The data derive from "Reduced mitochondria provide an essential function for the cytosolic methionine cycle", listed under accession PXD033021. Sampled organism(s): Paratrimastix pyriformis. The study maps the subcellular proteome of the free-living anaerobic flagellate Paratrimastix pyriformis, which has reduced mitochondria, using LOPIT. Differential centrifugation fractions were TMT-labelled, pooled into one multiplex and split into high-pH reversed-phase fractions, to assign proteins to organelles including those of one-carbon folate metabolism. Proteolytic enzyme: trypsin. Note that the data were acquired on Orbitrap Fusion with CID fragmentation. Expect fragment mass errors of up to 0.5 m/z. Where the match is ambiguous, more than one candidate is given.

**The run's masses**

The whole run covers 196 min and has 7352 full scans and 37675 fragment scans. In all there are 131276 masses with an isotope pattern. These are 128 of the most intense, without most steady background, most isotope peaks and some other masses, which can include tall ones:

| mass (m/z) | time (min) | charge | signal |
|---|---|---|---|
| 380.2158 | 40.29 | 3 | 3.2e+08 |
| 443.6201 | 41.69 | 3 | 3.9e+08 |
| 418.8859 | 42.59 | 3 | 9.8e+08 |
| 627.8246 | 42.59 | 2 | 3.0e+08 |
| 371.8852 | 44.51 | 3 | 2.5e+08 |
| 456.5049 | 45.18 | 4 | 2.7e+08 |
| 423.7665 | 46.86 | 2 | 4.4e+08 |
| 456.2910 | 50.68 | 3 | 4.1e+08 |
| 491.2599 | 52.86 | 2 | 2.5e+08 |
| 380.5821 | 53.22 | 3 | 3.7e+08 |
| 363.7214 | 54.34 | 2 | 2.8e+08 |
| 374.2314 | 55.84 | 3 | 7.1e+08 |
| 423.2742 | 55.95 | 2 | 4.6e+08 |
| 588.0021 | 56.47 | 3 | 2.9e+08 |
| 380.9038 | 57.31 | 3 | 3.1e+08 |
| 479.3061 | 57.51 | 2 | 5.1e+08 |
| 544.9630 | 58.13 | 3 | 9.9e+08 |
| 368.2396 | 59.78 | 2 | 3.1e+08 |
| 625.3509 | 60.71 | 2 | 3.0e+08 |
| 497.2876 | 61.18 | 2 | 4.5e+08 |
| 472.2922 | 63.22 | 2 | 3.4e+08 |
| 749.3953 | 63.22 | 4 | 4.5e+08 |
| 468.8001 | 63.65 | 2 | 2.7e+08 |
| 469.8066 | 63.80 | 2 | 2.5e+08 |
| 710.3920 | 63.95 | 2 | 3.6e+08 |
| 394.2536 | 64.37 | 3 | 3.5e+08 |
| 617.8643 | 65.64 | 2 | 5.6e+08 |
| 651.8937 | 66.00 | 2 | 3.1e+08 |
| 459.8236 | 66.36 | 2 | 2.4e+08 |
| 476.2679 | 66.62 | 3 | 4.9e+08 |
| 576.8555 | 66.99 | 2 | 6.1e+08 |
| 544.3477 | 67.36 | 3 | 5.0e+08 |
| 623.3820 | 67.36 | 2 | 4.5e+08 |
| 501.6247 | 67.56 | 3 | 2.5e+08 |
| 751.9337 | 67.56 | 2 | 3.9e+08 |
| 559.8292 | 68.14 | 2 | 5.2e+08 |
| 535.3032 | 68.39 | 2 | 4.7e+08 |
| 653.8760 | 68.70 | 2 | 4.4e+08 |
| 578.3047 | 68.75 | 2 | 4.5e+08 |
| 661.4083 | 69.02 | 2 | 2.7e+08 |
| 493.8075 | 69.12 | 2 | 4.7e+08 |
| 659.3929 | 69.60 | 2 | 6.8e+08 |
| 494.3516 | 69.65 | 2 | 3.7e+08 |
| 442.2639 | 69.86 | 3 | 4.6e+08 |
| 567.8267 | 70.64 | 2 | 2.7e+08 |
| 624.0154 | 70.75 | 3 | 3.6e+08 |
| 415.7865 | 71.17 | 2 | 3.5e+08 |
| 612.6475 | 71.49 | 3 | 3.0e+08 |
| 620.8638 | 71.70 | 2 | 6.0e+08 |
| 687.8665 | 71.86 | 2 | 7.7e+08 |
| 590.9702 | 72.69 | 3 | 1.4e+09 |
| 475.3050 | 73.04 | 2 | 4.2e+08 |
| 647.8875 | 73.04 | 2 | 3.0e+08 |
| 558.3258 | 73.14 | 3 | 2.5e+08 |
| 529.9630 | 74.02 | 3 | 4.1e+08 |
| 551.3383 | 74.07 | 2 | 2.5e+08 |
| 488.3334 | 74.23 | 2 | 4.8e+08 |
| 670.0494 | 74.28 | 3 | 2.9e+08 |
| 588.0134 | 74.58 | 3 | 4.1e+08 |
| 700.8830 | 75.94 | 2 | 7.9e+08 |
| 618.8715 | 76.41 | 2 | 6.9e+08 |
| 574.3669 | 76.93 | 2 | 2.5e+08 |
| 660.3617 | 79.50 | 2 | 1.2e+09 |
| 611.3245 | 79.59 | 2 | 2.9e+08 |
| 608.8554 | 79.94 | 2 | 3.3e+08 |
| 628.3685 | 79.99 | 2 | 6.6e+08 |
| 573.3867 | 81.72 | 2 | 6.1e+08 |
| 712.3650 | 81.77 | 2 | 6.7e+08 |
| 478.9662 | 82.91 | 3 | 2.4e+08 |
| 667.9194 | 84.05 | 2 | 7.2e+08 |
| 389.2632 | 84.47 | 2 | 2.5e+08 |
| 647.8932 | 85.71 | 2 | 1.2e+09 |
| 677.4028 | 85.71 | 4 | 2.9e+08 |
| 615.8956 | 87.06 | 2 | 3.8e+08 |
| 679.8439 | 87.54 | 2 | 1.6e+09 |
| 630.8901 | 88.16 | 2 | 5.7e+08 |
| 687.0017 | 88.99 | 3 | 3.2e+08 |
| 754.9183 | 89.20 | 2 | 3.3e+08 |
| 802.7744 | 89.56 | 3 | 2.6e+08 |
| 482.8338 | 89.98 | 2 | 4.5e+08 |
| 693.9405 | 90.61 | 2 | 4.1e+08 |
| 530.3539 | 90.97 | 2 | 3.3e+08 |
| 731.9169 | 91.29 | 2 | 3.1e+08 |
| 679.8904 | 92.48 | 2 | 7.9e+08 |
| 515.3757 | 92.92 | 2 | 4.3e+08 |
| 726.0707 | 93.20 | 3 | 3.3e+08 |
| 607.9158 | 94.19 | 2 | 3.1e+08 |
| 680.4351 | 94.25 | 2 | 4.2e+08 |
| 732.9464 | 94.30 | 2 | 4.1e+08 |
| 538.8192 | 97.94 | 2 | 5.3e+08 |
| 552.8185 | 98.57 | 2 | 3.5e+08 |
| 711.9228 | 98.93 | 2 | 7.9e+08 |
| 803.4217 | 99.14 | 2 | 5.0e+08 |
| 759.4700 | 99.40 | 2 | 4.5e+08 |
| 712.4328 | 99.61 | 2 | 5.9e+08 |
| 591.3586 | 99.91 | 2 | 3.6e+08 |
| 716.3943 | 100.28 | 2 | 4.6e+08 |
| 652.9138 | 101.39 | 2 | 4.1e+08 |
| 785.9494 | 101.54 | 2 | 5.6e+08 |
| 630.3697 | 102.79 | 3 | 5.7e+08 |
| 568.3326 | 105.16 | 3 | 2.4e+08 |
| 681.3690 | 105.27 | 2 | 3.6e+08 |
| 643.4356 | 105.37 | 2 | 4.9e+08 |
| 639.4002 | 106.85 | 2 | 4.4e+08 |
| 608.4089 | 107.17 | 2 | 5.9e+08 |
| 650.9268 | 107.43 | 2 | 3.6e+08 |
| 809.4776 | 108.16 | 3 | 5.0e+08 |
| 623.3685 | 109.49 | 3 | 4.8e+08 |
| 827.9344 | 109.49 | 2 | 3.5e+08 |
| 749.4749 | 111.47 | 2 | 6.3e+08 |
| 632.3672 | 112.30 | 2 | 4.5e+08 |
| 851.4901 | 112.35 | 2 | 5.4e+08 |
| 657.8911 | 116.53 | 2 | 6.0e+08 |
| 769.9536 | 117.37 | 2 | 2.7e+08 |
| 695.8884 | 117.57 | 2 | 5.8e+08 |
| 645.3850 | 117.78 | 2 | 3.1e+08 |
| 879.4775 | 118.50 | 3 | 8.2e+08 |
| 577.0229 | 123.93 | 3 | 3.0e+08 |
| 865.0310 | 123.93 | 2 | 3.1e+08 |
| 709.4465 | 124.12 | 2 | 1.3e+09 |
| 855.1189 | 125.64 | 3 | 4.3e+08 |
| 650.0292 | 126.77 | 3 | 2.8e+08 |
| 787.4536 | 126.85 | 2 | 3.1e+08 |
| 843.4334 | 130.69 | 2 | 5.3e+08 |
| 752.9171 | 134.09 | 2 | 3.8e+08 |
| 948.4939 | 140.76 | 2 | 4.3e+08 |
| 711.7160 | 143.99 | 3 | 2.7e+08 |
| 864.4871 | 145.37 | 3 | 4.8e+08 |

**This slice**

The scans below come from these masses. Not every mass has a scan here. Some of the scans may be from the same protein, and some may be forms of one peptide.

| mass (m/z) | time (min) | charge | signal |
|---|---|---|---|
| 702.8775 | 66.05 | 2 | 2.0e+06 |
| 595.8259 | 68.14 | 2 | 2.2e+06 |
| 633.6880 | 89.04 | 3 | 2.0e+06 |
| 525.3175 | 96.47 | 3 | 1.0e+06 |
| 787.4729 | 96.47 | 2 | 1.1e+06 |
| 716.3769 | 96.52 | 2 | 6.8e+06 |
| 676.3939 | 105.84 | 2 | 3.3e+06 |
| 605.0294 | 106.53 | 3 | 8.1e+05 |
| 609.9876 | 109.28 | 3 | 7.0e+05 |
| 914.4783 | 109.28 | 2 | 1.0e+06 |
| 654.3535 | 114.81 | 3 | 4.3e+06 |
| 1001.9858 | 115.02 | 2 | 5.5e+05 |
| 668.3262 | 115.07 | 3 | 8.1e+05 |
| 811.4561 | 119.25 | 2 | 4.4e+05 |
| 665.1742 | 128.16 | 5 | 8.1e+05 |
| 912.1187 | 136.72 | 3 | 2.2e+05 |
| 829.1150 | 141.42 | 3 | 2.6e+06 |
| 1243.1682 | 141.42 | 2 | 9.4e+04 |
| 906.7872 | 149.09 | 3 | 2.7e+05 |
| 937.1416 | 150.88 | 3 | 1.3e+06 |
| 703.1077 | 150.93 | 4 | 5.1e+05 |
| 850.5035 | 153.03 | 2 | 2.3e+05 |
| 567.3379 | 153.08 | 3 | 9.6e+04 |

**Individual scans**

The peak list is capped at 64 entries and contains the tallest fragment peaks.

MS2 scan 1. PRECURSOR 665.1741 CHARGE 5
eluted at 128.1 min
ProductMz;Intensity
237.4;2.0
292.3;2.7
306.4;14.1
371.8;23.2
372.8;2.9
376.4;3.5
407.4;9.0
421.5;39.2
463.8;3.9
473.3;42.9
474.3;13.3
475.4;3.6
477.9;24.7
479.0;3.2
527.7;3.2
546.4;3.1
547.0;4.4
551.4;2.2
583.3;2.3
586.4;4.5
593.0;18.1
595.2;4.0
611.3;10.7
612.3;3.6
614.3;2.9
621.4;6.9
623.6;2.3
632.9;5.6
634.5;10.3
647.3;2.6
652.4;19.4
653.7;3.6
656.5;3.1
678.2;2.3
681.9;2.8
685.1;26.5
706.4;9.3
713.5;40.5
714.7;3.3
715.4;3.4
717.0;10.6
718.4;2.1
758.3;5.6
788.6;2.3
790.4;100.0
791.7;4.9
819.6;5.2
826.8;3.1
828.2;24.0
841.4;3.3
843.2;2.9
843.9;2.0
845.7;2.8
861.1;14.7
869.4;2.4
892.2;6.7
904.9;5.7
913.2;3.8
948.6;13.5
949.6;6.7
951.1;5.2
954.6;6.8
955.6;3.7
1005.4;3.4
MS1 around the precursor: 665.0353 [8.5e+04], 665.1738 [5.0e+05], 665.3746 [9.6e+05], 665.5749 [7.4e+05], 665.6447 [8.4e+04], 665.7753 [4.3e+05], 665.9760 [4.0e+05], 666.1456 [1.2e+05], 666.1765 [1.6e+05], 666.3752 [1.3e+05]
Peptide matches:
1) (tmt)-MLHMVLPELYLDK(tmt)PEEHAMIPK(tmt): confident
Protein: Bifunctional protein FolD (PAPYR_7243, A0ABQ8UHG2)
Labelled peaks: 790.4 (y16^3+), 473.3 (y2), 421.5 (b5^2+), 477.9 (b6^2+), 828.2 (y17^3+), 371.8 (b4^2+), 861.1 (y18^3+), 306.4 (b3^2+), 611.3 (b3), 954.6 (b6), 586.4 (y3), 955.6 (b6 isotope), 612.3 (b3 isotope), 376.4 (y1), 841.4 (b5), 843.2 (b12^2+), 788.6 (y5), 583.3 (a3)

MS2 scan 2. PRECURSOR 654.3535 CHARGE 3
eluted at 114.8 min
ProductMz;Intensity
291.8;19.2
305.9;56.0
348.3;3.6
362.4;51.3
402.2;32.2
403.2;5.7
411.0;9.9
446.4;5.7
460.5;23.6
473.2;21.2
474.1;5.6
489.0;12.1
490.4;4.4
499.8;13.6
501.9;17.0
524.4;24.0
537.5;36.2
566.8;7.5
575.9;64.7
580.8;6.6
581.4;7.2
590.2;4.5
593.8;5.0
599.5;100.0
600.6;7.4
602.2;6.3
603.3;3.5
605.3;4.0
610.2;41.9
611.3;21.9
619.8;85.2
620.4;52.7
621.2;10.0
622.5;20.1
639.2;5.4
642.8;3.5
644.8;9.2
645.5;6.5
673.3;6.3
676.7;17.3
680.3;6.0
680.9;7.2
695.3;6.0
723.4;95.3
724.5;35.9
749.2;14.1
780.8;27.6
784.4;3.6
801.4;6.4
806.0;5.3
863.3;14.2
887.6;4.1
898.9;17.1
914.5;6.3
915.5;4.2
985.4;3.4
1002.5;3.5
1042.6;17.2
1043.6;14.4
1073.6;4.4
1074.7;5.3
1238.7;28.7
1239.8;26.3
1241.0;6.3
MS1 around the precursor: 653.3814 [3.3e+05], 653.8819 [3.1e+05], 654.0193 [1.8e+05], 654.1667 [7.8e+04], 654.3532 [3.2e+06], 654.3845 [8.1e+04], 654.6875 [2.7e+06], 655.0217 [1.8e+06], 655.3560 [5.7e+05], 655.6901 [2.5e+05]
Peptide matches:
1) (tmt)-GDAHLPVGALQAHLDAF: confident
Protein: Bifunctional protein FolD (PAPYR_7243, A0ABQ8UHG2)
Labelled peaks: 599.5 (b16^3+), 723.4 (b5), 619.8 (y12^2+), 575.9 (b15^3+), 305.9 (b4^2+), 362.4 (b5^2+), 610.2 (b4), 537.5 (b14^3+), 724.5 (b5 isotope), 402.2 (b2), 1238.7 (y12), 780.8 (y15^2+), 1239.8 (y12 isotope), 524.4 (b9^2+), 460.5 (b7^2+), 611.3 (b4 isotope), 473.2 (b3), 676.7 (y13^2+), 1042.6 (y10), 898.9 (b16^2+), 1043.6 (y10 isotope), 863.3 (b15^2+), 749.2 (b13^2+), 499.8 (b13^3+), 489.0 (b8^2+), 411.0 (b6^2+), 644.8 (b11^2+), 580.8 (b10^2+), 801.4 (y7), 602.2 (y5), 673.3 (y6), 914.5 (y8), 403.2 (b2 isotope), 474.1 (b3 isotope), 915.5 (y8 isotope), 784.4 (y7-17), 985.4 (y9)

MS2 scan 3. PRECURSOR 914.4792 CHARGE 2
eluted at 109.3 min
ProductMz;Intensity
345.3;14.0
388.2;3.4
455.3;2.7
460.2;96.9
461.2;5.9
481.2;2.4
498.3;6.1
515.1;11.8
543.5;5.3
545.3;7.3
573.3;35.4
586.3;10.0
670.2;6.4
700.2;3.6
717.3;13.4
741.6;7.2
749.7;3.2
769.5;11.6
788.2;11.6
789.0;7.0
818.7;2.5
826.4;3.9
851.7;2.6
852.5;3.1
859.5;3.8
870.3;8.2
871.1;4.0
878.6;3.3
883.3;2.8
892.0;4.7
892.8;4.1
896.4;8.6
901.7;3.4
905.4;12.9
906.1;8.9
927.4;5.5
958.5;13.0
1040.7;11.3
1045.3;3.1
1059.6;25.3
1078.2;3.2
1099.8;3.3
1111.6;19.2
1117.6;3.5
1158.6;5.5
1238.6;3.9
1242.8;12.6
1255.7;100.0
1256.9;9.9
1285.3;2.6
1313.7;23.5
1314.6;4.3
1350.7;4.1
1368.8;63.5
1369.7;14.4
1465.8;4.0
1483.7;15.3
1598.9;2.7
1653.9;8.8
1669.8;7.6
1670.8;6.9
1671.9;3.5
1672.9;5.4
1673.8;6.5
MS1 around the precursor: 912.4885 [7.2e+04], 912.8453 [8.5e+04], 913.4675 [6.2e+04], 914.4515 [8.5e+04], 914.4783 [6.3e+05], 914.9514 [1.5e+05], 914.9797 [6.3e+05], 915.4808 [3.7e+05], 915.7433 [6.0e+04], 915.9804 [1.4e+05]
Peptide matches:
1) (tmt)-DDLPVTGLAMAPNER: confident
Protein: Flagellar associated protein (PAPYR_4314, A0ABQ8UMR4)
Labelled peaks: 1255.7 (y12), 460.2 (b2), 1368.8 (y13), 573.3 (b3), 1059.6 (y10), 1313.7 (b11), 1111.6 (b9), 1483.7 (y14), 1369.7 (y13 isotope), 345.3 (b1), 717.3 (y6), 958.5 (y9), 905.4 (precursor-18^2+), 1242.8 (b10), 515.1 (y4), 769.5 (b5), 788.2 (y7), 1040.7 (b8), 586.3 (y5), 1256.9 (y12 isotope), 1653.9 (b14), 870.3 (b6), 545.3 (a3), 741.6 (a5), 789.0 (y7 isotope), 670.2 (b4), 498.3 (y4-17), 461.2 (b2 isotope), 927.4 (b7), 1158.6 (y11), 1314.6 (b11 isotope), 1350.7 (y13-18), 1465.8 (y14-18), 871.1 (b6 isotope), 1238.6 (y12-17), 700.2 (y6-17), 852.5 (b6-18)

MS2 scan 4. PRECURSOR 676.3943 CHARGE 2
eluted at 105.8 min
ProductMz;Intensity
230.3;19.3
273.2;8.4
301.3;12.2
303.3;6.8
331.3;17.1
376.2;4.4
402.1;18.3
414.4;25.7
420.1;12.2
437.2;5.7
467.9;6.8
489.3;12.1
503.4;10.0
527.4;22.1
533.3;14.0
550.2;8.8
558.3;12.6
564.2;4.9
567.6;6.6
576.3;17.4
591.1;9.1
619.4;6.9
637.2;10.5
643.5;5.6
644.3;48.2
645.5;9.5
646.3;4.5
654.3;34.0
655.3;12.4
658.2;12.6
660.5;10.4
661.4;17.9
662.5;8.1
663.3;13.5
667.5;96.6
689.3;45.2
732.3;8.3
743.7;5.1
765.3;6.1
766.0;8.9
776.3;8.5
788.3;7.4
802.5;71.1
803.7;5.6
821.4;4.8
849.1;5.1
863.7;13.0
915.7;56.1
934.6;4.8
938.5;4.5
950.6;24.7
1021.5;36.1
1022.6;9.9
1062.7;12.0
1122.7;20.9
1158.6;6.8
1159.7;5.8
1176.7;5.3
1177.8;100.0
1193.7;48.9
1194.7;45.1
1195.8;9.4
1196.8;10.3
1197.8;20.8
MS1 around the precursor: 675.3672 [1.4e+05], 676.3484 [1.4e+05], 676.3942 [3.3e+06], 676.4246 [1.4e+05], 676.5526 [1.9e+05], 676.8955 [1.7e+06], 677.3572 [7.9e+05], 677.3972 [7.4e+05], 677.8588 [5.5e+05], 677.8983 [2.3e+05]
Peptide matches:
1) (tmt)-TASSIILFDR: confident
Protein: Carbohydrate kinase PfkB domain-containing protein (PAPYR_10544, A0ABQ8UBI0)
Labelled peaks: 1177.8 (b9), 667.5 (precursor-18^2+), 802.5 (b6), 915.7 (b7), 689.3 (b5), 1021.5 (y9), 950.6 (y8), 402.1 (b2), 661.4 (a5), 576.3 (b4), 331.3 (b1), 533.3 (y4-17), 663.3 (y5), 863.7 (y7), 558.3 (b4-18), 489.3 (b3), 1062.7 (b8), 1022.6 (y9 isotope), 550.2 (y4), 776.3 (y6), 273.2 (y2-17), 303.3 (a1), 437.2 (y3)

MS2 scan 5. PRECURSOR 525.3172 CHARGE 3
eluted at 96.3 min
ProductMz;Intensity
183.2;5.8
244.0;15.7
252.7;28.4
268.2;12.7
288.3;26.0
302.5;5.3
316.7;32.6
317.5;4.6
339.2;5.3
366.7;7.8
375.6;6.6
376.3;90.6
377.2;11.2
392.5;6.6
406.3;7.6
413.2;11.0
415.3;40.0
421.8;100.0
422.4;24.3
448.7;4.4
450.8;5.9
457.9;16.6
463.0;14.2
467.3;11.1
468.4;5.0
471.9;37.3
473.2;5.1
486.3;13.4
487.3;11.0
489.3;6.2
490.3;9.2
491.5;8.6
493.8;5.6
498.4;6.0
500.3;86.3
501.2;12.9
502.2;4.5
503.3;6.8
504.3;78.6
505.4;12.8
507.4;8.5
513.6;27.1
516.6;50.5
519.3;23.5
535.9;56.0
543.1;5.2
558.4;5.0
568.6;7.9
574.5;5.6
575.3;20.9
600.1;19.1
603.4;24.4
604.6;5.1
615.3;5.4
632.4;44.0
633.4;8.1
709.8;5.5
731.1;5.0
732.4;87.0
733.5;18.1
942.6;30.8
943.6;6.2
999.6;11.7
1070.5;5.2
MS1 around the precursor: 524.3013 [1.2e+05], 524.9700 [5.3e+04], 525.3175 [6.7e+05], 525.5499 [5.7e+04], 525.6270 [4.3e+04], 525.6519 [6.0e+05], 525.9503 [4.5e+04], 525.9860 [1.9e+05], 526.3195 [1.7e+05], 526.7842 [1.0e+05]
Peptide matches:
1) (tmt)-M(ox)LIEPLGAQK(tmt): confident
Protein: Bifunctional protein FolD (PAPYR_7243, A0ABQ8UHG2)
Labelled peaks: 421.8 (y6^2+), 376.3 (y1), 732.4 (b4), 500.3 (b7^2+), 504.3 (y2), 535.9 (b8^2+), 632.4 (y4), 415.3 (b5^2+), 471.9 (b6^2+), 316.7 (y4^2+), 942.6 (b6), 252.7 (y2^2+), 288.3 (y3^2+), 603.4 (b3), 519.3 (precursor-18^3+), 575.3 (y3), 600.1 (b9^2+), 733.5 (b4 isotope), 463.0 (b6-18^2+), 486.3 (y7^2+ or y2-18), 505.4 (y2 isotope), 999.6 (b7), 490.3 (b2), 633.4 (y4 isotope), 406.3 (b5-18^2+), 943.6 (b6 isotope), 615.3 (y4-17), 1070.5 (b8), 543.1 (y8^2+), 558.4 (y3-17)

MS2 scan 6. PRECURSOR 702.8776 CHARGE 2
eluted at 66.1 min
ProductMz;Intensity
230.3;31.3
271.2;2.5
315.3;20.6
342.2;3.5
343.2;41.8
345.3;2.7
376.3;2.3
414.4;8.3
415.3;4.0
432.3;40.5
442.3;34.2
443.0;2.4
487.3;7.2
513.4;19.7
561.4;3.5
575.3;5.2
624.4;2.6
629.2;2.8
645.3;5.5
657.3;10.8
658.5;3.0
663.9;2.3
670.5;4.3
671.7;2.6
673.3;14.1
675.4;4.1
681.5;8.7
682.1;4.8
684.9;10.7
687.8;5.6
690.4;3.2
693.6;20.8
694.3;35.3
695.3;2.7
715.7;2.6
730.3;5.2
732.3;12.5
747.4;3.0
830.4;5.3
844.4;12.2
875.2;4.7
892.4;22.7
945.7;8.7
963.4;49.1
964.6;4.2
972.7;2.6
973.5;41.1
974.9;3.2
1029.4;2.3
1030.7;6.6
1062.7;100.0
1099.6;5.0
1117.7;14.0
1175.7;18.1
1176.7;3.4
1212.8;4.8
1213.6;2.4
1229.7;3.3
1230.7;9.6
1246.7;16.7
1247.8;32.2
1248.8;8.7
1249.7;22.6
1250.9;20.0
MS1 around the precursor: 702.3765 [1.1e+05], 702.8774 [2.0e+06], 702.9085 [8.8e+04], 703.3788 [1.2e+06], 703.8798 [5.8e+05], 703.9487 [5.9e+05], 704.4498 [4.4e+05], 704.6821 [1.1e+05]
Peptide matches:
1) (tmt)-IVAC(cam)GNEGSLR: confident
Protein: Flagellar associated protein (PAPYR_4314, A0ABQ8UMR4)
Labelled peaks: 1062.7 (y10), 963.4 (y9), 343.2 (b1), 973.5 (b7), 432.3 (y4), 694.3 (precursor-18^2+), 442.3 (b2), 892.4 (y8), 315.3 (a1), 513.4 (b3), 673.3 (b4), 1117.7 (b9), 732.3 (y7), 844.4 (b6), 657.3 (y6-18), 1230.7 (b10), 414.4 (a2), 730.3 (b5), 1099.6 (b9-18), 1212.8 (b10-18), 964.6 (y9 isotope), 675.4 (y6), 561.4 (y5), 658.5 (y6-18 isotope), 271.2 (y2-17)

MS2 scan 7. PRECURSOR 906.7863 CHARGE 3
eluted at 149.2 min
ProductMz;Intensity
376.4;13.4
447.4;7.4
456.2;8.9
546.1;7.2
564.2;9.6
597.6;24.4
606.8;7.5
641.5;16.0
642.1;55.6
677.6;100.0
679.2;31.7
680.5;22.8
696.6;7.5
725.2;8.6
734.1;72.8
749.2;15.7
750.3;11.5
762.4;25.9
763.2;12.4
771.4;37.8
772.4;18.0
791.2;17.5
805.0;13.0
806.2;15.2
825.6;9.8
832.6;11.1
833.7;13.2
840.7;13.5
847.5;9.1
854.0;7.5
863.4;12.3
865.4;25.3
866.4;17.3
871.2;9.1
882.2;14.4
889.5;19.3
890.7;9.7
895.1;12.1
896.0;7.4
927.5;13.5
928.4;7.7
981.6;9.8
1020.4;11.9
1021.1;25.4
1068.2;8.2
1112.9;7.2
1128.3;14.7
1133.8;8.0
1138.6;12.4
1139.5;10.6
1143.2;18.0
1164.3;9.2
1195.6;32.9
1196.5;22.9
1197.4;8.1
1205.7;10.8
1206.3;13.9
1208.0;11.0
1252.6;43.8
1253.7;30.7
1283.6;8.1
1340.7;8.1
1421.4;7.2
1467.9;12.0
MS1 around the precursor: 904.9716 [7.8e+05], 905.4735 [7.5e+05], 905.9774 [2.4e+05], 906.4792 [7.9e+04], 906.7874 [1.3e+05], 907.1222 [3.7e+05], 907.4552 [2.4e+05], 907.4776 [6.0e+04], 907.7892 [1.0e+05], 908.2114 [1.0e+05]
Peptide matches:
1) (tmt)-ITAAGQPLTEAALGGC(cam)LWDEMER: fairly confident
Protein: Carbohydrate kinase PfkB domain-containing protein (PAPYR_10544, A0ABQ8UBI0)
Labelled peaks: 677.6 (b12^2+), 734.1 (b13^2+), 642.1 (b11^2+), 1252.6 (y10), 771.4 (b6), 1195.6 (y9), 679.2 (y5), 1253.7 (y10 isotope), 762.4 (b14^2+), 865.4 (y6), 1196.5 (y9 isotope), 772.4 (b6 isotope), 791.2 (b15^2+), 866.4 (y6 isotope), 927.5 (b17^2+), 1138.6 (y8), 1020.4 (b18^2+), 1208.0 (b21^2+), 1139.5 (y8 isotope), 981.6 (b8), 564.2 (y4), 871.2 (b16^2+), 847.5 (y6-18), 725.2 (b13-18^2+), 1133.8 (b20-18^2+), 546.1 (y4-18)

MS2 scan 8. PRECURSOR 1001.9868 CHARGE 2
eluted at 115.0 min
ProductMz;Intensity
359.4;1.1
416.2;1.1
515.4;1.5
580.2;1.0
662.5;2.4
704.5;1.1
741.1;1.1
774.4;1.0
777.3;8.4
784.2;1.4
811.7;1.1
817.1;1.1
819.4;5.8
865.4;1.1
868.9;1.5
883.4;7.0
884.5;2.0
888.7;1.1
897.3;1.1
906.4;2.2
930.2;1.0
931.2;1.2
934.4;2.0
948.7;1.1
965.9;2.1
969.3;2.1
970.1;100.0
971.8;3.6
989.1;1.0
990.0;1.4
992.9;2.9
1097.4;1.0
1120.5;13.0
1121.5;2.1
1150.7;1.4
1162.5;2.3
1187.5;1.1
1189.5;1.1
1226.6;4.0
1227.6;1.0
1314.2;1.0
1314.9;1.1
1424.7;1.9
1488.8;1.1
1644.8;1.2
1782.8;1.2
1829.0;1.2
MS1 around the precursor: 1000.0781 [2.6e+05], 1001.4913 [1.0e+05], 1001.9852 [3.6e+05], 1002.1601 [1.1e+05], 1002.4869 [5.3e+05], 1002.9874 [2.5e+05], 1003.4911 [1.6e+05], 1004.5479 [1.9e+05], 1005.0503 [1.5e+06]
Peptide matches:
1) (tmt)-EGVFDEVDGM(ox)VYIER: confident
Protein: Bifunctional protein FolD (PAPYR_7243, A0ABQ8UHG2)
Labelled peaks: 1120.5 (b8), 777.3 (b5), 883.4 (y7), 1226.6 (y10), 992.9 (precursor-18^2+), 906.4 (b6), 1121.5 (b8 isotope), 884.5 (y7 isotope), 1227.6 (y10 isotope)

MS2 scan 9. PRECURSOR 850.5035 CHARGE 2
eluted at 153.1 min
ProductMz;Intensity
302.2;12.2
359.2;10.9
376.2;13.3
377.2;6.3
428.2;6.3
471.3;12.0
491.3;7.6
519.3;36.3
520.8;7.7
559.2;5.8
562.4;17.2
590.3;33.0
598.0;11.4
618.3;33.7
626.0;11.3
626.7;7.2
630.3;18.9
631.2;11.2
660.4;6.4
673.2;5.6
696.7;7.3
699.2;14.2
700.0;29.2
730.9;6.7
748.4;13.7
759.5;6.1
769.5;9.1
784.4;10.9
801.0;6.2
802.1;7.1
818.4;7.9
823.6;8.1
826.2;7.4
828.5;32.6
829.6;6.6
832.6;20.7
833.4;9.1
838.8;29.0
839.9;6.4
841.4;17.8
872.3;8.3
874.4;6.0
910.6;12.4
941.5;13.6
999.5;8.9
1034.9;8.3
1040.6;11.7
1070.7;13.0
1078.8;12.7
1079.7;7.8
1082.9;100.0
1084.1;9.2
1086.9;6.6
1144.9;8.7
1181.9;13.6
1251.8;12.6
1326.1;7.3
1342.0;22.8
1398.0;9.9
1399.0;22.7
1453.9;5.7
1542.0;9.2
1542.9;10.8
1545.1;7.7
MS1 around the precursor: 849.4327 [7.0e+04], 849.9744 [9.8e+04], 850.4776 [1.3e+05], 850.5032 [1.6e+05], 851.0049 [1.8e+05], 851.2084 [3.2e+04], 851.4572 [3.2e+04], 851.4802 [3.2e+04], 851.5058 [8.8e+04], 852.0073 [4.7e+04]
Peptide matches:
1) (tmt)-EC(cam)VPILVTALLSR: confident
Protein: Armadillo repeat-containing protein 8 (PAPYR_10960, A0ABQ8U7G4)
Labelled peaks: 1082.9 (y10), 519.3 (b2), 618.3 (b3), 590.3 (a3), 828.5 (b5), 1342.0 (y12), 841.4 (precursor-18^2+), 1181.9 (y11), 941.5 (b6), 471.3 (y4-17), 1040.6 (b7), 359.2 (b1), 1084.1 (y10 isotope), 872.3 (y8), 491.3 (a2), 829.6 (b5 isotope), 660.4 (y6), 759.5 (y7), 559.2 (y5)

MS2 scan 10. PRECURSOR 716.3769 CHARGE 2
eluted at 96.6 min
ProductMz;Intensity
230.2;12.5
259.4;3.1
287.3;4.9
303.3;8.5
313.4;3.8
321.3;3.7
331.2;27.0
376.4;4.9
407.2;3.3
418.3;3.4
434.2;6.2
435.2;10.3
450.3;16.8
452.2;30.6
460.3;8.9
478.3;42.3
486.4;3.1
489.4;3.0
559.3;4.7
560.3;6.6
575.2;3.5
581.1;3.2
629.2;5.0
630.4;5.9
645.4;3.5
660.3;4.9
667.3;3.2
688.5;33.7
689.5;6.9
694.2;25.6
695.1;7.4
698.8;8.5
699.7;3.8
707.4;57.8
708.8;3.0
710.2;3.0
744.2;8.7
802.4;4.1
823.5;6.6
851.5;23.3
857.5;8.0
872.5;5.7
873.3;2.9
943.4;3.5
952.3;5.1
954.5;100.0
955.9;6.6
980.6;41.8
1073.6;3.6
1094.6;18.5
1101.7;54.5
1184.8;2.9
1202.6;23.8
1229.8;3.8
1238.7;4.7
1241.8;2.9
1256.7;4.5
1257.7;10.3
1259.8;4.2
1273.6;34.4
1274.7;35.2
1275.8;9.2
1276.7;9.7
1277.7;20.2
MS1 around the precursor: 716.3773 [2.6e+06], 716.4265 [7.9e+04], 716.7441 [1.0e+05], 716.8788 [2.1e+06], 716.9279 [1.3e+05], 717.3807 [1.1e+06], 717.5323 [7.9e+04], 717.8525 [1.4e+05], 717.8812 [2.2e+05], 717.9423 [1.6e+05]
Peptide matches:
1) (tmt)-TFPLYENYR: confident
Protein: Uncharacterized protein (PAPYR_6058, A0ABQ8ULM9)
Labelled peaks: 954.5 (y7), 707.4 (precursor-18^2+), 1101.7 (y8), 478.3 (b2), 980.6 (b6), 688.5 (b4), 452.2 (y3), 331.2 (b1), 851.5 (b5), 1094.6 (b7), 450.3 (a2), 435.2 (y3-17), 1257.7 (b8), 460.3 (b2-18), 744.2 (y5), 303.3 (a1), 857.5 (y6), 689.5 (b4 isotope), 823.5 (a5), 434.2 (y3-18), 321.3 (y2-17), 575.2 (b3)

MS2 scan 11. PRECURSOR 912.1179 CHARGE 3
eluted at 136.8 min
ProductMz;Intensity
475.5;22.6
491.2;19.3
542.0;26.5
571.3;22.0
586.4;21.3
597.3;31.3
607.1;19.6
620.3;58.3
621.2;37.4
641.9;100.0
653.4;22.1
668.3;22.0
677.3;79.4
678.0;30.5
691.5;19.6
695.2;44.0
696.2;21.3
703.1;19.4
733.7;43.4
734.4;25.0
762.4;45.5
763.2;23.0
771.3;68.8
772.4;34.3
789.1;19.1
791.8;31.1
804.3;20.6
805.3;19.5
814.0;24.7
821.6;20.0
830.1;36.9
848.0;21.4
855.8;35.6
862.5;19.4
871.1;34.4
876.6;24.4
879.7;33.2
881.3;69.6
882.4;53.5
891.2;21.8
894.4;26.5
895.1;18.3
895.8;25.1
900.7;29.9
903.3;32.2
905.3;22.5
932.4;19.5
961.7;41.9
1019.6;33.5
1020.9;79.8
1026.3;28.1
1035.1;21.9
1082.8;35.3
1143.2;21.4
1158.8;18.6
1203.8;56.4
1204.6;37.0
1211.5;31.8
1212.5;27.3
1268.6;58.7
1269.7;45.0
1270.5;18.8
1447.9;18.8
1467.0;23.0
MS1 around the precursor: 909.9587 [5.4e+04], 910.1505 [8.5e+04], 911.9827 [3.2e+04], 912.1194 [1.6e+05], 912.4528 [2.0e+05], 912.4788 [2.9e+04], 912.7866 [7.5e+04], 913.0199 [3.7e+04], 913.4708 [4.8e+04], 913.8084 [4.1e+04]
Compared with scan 7, this peptide measures about 15.99 Da heavier. Recurring here: scan 7's b6, b11^2+, b12^2+, b13^2+, b16^2+ and b18^2+. Shifted by that mass: scan 7's y5 to 695.2, y6 to 881.3, y9 to 1211.5, y10 to 1268.6.
Peptide matches:
1) (tmt)-ITAAGQPLTEAALGGC(cam)LWDEM(ox)ER: fairly confident
Protein: Carbohydrate kinase PfkB domain-containing protein (PAPYR_10544, A0ABQ8UBI0)
Labelled peaks: 641.9 (b11^2+), 1020.9 (b18^2+), 677.3 (b12^2+), 881.3 (y6), 771.3 (b6), 1268.6 (y10), 762.4 (y13^2+ or b14^2+), 1269.7 (y10 isotope), 695.2 (y5), 733.7 (b13^2+), 1082.8 (b9), 871.1 (b16^2+), 772.4 (b6 isotope), 1211.5 (y9), 1212.5 (y9 isotope), 542.0 (b9^2+), 1467.0 (b13), 668.3 (b12-18^2+), 696.2 (y5 isotope), 586.4 (b4), 691.5 (y11^2+)

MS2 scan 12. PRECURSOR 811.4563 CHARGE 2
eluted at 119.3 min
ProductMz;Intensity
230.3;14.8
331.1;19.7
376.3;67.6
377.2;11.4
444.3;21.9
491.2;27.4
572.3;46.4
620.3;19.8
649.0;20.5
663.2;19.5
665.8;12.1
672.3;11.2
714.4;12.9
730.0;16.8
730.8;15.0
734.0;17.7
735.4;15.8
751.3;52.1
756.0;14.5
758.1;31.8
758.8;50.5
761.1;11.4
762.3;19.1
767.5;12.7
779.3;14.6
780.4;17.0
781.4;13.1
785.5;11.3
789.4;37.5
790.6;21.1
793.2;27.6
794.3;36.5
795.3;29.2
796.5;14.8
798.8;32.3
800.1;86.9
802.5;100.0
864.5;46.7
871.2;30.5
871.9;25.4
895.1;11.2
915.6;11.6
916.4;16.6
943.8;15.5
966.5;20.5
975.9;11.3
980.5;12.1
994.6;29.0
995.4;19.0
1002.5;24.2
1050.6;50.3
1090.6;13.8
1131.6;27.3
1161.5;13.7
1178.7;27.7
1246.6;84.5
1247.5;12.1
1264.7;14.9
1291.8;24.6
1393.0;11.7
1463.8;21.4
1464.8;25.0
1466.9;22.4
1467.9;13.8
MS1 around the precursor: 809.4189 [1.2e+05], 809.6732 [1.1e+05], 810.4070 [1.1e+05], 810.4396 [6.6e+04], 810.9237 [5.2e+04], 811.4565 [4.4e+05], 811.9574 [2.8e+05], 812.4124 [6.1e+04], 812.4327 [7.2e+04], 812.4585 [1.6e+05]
Peptide matches:
1) (tmt)-TIQWIMEDK(tmt): confident
Protein: Flagellar associated protein (PAPYR_4314, A0ABQ8UMR4)
Labelled peaks: 802.5 (precursor-18^2+), 1246.6 (b8), 376.3 (y1), 751.3 (y4), 1050.6 (y6), 864.5 (y5), 572.3 (b3), 1178.7 (y7), 491.2 (y2), 1131.6 (b7), 1291.8 (y8), 1002.5 (b6), 444.3 (b2), 620.3 (y3), 331.1 (b1), 1161.5 (y7-17), 1247.5 (b8 isotope), 377.2 (y1 isotope)

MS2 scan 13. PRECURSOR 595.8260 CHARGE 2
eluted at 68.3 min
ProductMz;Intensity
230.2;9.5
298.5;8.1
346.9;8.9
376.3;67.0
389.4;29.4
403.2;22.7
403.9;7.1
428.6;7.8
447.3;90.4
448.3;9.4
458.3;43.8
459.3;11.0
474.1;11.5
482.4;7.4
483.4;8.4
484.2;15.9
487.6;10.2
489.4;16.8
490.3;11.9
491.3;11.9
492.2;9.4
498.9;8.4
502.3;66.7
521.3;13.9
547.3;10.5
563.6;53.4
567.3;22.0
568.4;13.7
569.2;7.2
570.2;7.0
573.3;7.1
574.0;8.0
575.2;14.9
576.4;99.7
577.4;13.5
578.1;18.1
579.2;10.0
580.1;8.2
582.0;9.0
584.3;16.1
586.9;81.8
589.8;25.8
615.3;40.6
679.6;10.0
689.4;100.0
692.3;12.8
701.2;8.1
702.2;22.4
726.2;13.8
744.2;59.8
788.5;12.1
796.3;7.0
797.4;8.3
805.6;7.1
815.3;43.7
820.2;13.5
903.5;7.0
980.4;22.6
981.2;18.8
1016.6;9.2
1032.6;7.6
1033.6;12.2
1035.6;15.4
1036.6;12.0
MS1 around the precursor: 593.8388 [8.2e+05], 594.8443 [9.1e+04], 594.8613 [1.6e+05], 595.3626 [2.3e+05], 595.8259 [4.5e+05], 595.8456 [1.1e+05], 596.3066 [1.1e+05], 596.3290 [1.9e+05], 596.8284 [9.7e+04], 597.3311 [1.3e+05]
Peptide matches: no peptide assigned

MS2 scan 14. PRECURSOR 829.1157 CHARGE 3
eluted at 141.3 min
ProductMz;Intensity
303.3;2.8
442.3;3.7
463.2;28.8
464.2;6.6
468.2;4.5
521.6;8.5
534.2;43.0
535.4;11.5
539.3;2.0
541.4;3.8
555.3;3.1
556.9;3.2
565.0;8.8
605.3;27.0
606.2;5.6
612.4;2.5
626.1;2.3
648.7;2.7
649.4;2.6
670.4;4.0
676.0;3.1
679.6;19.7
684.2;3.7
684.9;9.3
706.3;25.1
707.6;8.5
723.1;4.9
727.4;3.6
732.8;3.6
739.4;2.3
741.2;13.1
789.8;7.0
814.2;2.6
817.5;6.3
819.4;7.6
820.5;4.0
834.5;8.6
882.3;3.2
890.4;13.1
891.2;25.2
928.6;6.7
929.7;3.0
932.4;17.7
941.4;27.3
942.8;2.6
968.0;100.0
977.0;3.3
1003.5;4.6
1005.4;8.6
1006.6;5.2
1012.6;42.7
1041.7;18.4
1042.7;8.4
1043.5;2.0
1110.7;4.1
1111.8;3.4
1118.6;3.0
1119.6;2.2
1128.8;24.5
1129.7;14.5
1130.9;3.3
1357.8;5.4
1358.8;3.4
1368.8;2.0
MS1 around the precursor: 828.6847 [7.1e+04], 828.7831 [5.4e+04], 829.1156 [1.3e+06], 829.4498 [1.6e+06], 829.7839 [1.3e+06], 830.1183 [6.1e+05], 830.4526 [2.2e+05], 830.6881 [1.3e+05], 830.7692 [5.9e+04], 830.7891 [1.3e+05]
Peptide matches:
1) (tmt)-LVVADSNLSPAALDALTAAC(cam)QR: confident
Protein: Carbohydrate kinase PfkB domain-containing protein (PAPYR_10544, A0ABQ8UBI0)
Labelled peaks: 968.0 (b18-18^2+), 534.2 (y4), 463.2 (y3), 941.4 (b17^2+), 605.3 (y5), 706.3 (y6), 1128.8 (b9), 679.6 (y13^2+), 1041.7 (b8), 1129.7 (b9 isotope), 890.4 (y8), 741.2 (b13^2+), 535.4 (y4 isotope), 684.9 (b12^2+), 565.0 (b9^2+), 1005.4 (y9), 521.6 (b8^2+), 1042.7 (b8 isotope), 819.4 (y7), 464.2 (y3 isotope), 606.2 (y5 isotope), 1357.8 (y13), 1006.6 (y9 isotope), 723.1 (y14^2+), 1110.7 (b9-18), 820.5 (y7 isotope), 541.4 (b3), 442.3 (b2), 727.4 (b5), 1111.8 (b9-18 isotope), 1358.8 (y13 isotope), 1118.6 (y10), 612.4 (b4), 1119.6 (y10 isotope)

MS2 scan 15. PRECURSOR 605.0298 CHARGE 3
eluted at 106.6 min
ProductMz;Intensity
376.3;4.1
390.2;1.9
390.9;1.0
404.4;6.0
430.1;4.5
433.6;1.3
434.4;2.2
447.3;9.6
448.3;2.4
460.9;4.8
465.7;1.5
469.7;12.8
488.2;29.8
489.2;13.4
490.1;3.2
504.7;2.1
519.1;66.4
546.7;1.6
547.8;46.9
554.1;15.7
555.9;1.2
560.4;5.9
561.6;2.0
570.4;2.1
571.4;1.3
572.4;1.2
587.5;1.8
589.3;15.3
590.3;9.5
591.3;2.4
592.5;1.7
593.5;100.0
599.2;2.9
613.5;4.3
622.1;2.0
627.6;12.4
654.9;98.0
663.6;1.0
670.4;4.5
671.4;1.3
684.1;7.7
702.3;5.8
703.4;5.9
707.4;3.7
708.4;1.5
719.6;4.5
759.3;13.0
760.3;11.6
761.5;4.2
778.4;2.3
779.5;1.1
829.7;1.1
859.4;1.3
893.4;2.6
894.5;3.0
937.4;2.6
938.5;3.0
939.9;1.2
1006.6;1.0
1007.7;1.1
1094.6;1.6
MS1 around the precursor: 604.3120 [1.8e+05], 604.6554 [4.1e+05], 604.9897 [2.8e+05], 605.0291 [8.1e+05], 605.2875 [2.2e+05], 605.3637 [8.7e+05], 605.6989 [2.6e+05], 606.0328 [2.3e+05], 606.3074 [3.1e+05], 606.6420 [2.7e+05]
Peptide matches:
1) (tmt)-GALQAHLDAFIAK(tmt): fairly confident
Protein: Bifunctional protein FolD (PAPYR_7243, A0ABQ8UHG2)
Labelled peaks: 554.1 (b9^2+), 627.6 (b10^2+), 447.3 (y2), 684.1 (b11^2+), 404.4 (b6^2+), 560.4 (y3), 460.9 (b7^2+), 670.4 (b5), 376.3 (y1), 707.4 (y4), 893.4 (y6), 448.3 (y2 isotope), 778.4 (y5), 561.6 (y3 isotope), 708.4 (y4 isotope), 671.4 (b5 isotope), 779.5 (y5 isotope)

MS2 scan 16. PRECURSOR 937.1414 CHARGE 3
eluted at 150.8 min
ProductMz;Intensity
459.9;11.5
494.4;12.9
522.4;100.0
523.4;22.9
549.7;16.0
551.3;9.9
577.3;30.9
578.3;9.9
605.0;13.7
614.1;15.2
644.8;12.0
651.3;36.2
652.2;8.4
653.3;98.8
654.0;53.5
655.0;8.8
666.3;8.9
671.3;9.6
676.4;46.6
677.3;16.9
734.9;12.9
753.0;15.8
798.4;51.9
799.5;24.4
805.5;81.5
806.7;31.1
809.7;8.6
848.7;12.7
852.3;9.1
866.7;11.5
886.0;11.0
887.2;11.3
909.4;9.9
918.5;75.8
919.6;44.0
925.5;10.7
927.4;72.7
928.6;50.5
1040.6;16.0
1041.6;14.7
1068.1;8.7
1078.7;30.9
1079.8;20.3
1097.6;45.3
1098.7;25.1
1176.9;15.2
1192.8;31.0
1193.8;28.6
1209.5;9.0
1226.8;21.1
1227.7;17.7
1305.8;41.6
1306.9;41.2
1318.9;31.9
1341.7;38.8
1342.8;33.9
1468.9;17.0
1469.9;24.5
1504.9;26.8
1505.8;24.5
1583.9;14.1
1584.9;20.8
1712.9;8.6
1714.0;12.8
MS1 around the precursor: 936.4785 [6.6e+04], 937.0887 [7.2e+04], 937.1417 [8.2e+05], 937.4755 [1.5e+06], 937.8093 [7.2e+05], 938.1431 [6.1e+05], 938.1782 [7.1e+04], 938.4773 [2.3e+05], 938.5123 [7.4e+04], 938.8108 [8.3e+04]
Peptide matches:
1) (tmt)-YALVEIC(cam)NLYDEGIEFEPIHR: confident
Protein: Bifunctional protein FolD (PAPYR_7243, A0ABQ8UHG2)
Labelled peaks: 522.4 (y4), 805.5 (b5), 918.5 (b6), 927.4 (y7), 798.4 (y6), 676.4 (b4), 1097.6 (y9), 919.6 (b6 isotope), 1305.8 (b9), 1306.9 (b9 isotope), 1341.7 (y11), 651.3 (y5), 1342.8 (y11 isotope), 806.7 (b5 isotope), 1192.8 (b8), 577.3 (b3), 1078.7 (b7), 1193.8 (b8 isotope), 1504.9 (y12), 1098.7 (y9 isotope), 1505.8 (y12 isotope), 799.5 (y6 isotope), 523.4 (y4 isotope), 1226.8 (y10), 1079.8 (b7 isotope), 1227.7 (y10 isotope), 1468.9 (b10), 677.3 (b4 isotope), 1040.6 (y8), 753.0 (y12^2+), 614.1 (y10^2+), 1583.9 (b11), 605.0 (y10-18^2+), 734.9 (b10^2+), 866.7 (y14^2+), 578.3 (b3 isotope), 671.3 (y11^2+), 809.7 (y13^2+), 1712.9 (b12), 652.2 (y5 isotope)

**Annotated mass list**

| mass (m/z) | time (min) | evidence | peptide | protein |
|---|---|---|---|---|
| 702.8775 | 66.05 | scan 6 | (tmt)-IVAC(cam)GNEGSLR | Flagellar associated protein (A0ABQ8UMR4) |
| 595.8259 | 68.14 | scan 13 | unknown | - |
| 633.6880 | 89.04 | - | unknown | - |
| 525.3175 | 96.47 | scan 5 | (tmt)-M(ox)LIEPLGAQK(tmt) | Bifunctional protein FolD (A0ABQ8UHG2) |
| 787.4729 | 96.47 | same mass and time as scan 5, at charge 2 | (tmt)-M(ox)LIEPLGAQK(tmt) | Bifunctional protein FolD (A0ABQ8UHG2) |
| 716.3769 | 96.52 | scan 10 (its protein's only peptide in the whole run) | (tmt)-TFPLYENYR | Uncharacterized protein (A0ABQ8ULM9) (rests on one peptide) |
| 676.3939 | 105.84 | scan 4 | (tmt)-TASSIILFDR | Carbohydrate kinase PfkB domain-containing protein (A0ABQ8UBI0) |
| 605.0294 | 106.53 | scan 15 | (tmt)-GALQAHLDAFIAK(tmt) | Bifunctional protein FolD (A0ABQ8UHG2) |
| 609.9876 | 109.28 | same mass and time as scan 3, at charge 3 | (tmt)-DDLPVTGLAMAPNER | Flagellar associated protein (A0ABQ8UMR4) |
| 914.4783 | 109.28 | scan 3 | (tmt)-DDLPVTGLAMAPNER | Flagellar associated protein (A0ABQ8UMR4) |
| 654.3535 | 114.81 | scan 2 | (tmt)-GDAHLPVGALQAHLDAF | Bifunctional protein FolD (A0ABQ8UHG2) |
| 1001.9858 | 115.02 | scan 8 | (tmt)-EGVFDEVDGM(ox)VYIER | Bifunctional protein FolD (A0ABQ8UHG2) |
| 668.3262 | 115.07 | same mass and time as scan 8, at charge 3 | (tmt)-EGVFDEVDGM(ox)VYIER | Bifunctional protein FolD (A0ABQ8UHG2) |
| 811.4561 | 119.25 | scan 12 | (tmt)-TIQWIMEDK(tmt) | Flagellar associated protein (A0ABQ8UMR4) |
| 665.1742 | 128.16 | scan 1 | (tmt)-MLHMVLPELYLDK(tmt)PEEHAMIPK(tmt) | Bifunctional protein FolD (A0ABQ8UHG2) |
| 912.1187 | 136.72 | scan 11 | (tmt)-ITAAGQPLTEAALGGC(cam)LWDEM(ox)ER | Carbohydrate kinase PfkB domain-containing protein (A0ABQ8UBI0) |
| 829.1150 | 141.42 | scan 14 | (tmt)-LVVADSNLSPAALDALTAAC(cam)QR | Carbohydrate kinase PfkB domain-containing protein (A0ABQ8UBI0) |
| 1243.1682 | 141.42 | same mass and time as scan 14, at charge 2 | (tmt)-LVVADSNLSPAALDALTAAC(cam)QR | Carbohydrate kinase PfkB domain-containing protein (A0ABQ8UBI0) |
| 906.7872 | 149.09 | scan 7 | (tmt)-ITAAGQPLTEAALGGC(cam)LWDEMER | Carbohydrate kinase PfkB domain-containing protein (A0ABQ8UBI0) |
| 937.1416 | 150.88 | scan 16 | (tmt)-YALVEIC(cam)NLYDEGIEFEPIHR | Bifunctional protein FolD (A0ABQ8UHG2) |
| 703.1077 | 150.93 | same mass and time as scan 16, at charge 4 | (tmt)-YALVEIC(cam)NLYDEGIEFEPIHR | Bifunctional protein FolD (A0ABQ8UHG2) |
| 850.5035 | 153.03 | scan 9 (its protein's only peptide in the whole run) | (tmt)-EC(cam)VPILVTALLSR | Armadillo repeat-containing protein 8 (A0ABQ8U7G4) (rests on one peptide) |
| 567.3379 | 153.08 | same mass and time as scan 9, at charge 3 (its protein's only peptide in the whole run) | (tmt)-EC(cam)VPILVTALLSR | Armadillo repeat-containing protein 8 (A0ABQ8U7G4) (rests on one peptide) |

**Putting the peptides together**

- Scans 1, 2, 5, 8, 15 and 16: 6 peptides of Bifunctional protein FolD (PAPYR_7243, A0ABQ8UHG2). These scans cover residues 54-75, 86-100, 173-182, 281-301 and 366-385 of its 457 residues.
- Scans 3, 6 and 12: 3 peptides of Flagellar associated protein (PAPYR_4314, A0ABQ8UMR4). These scans cover residues 136-144, 320-334 and 554-564 of its 657 residues.
- Scans 4, 7, 11 and 14: 3 peptides of Carbohydrate kinase PfkB domain-containing protein (PAPYR_10544, A0ABQ8UBI0). These scans cover residues 141-150, 225-246 and 376-398 of its 551 residues.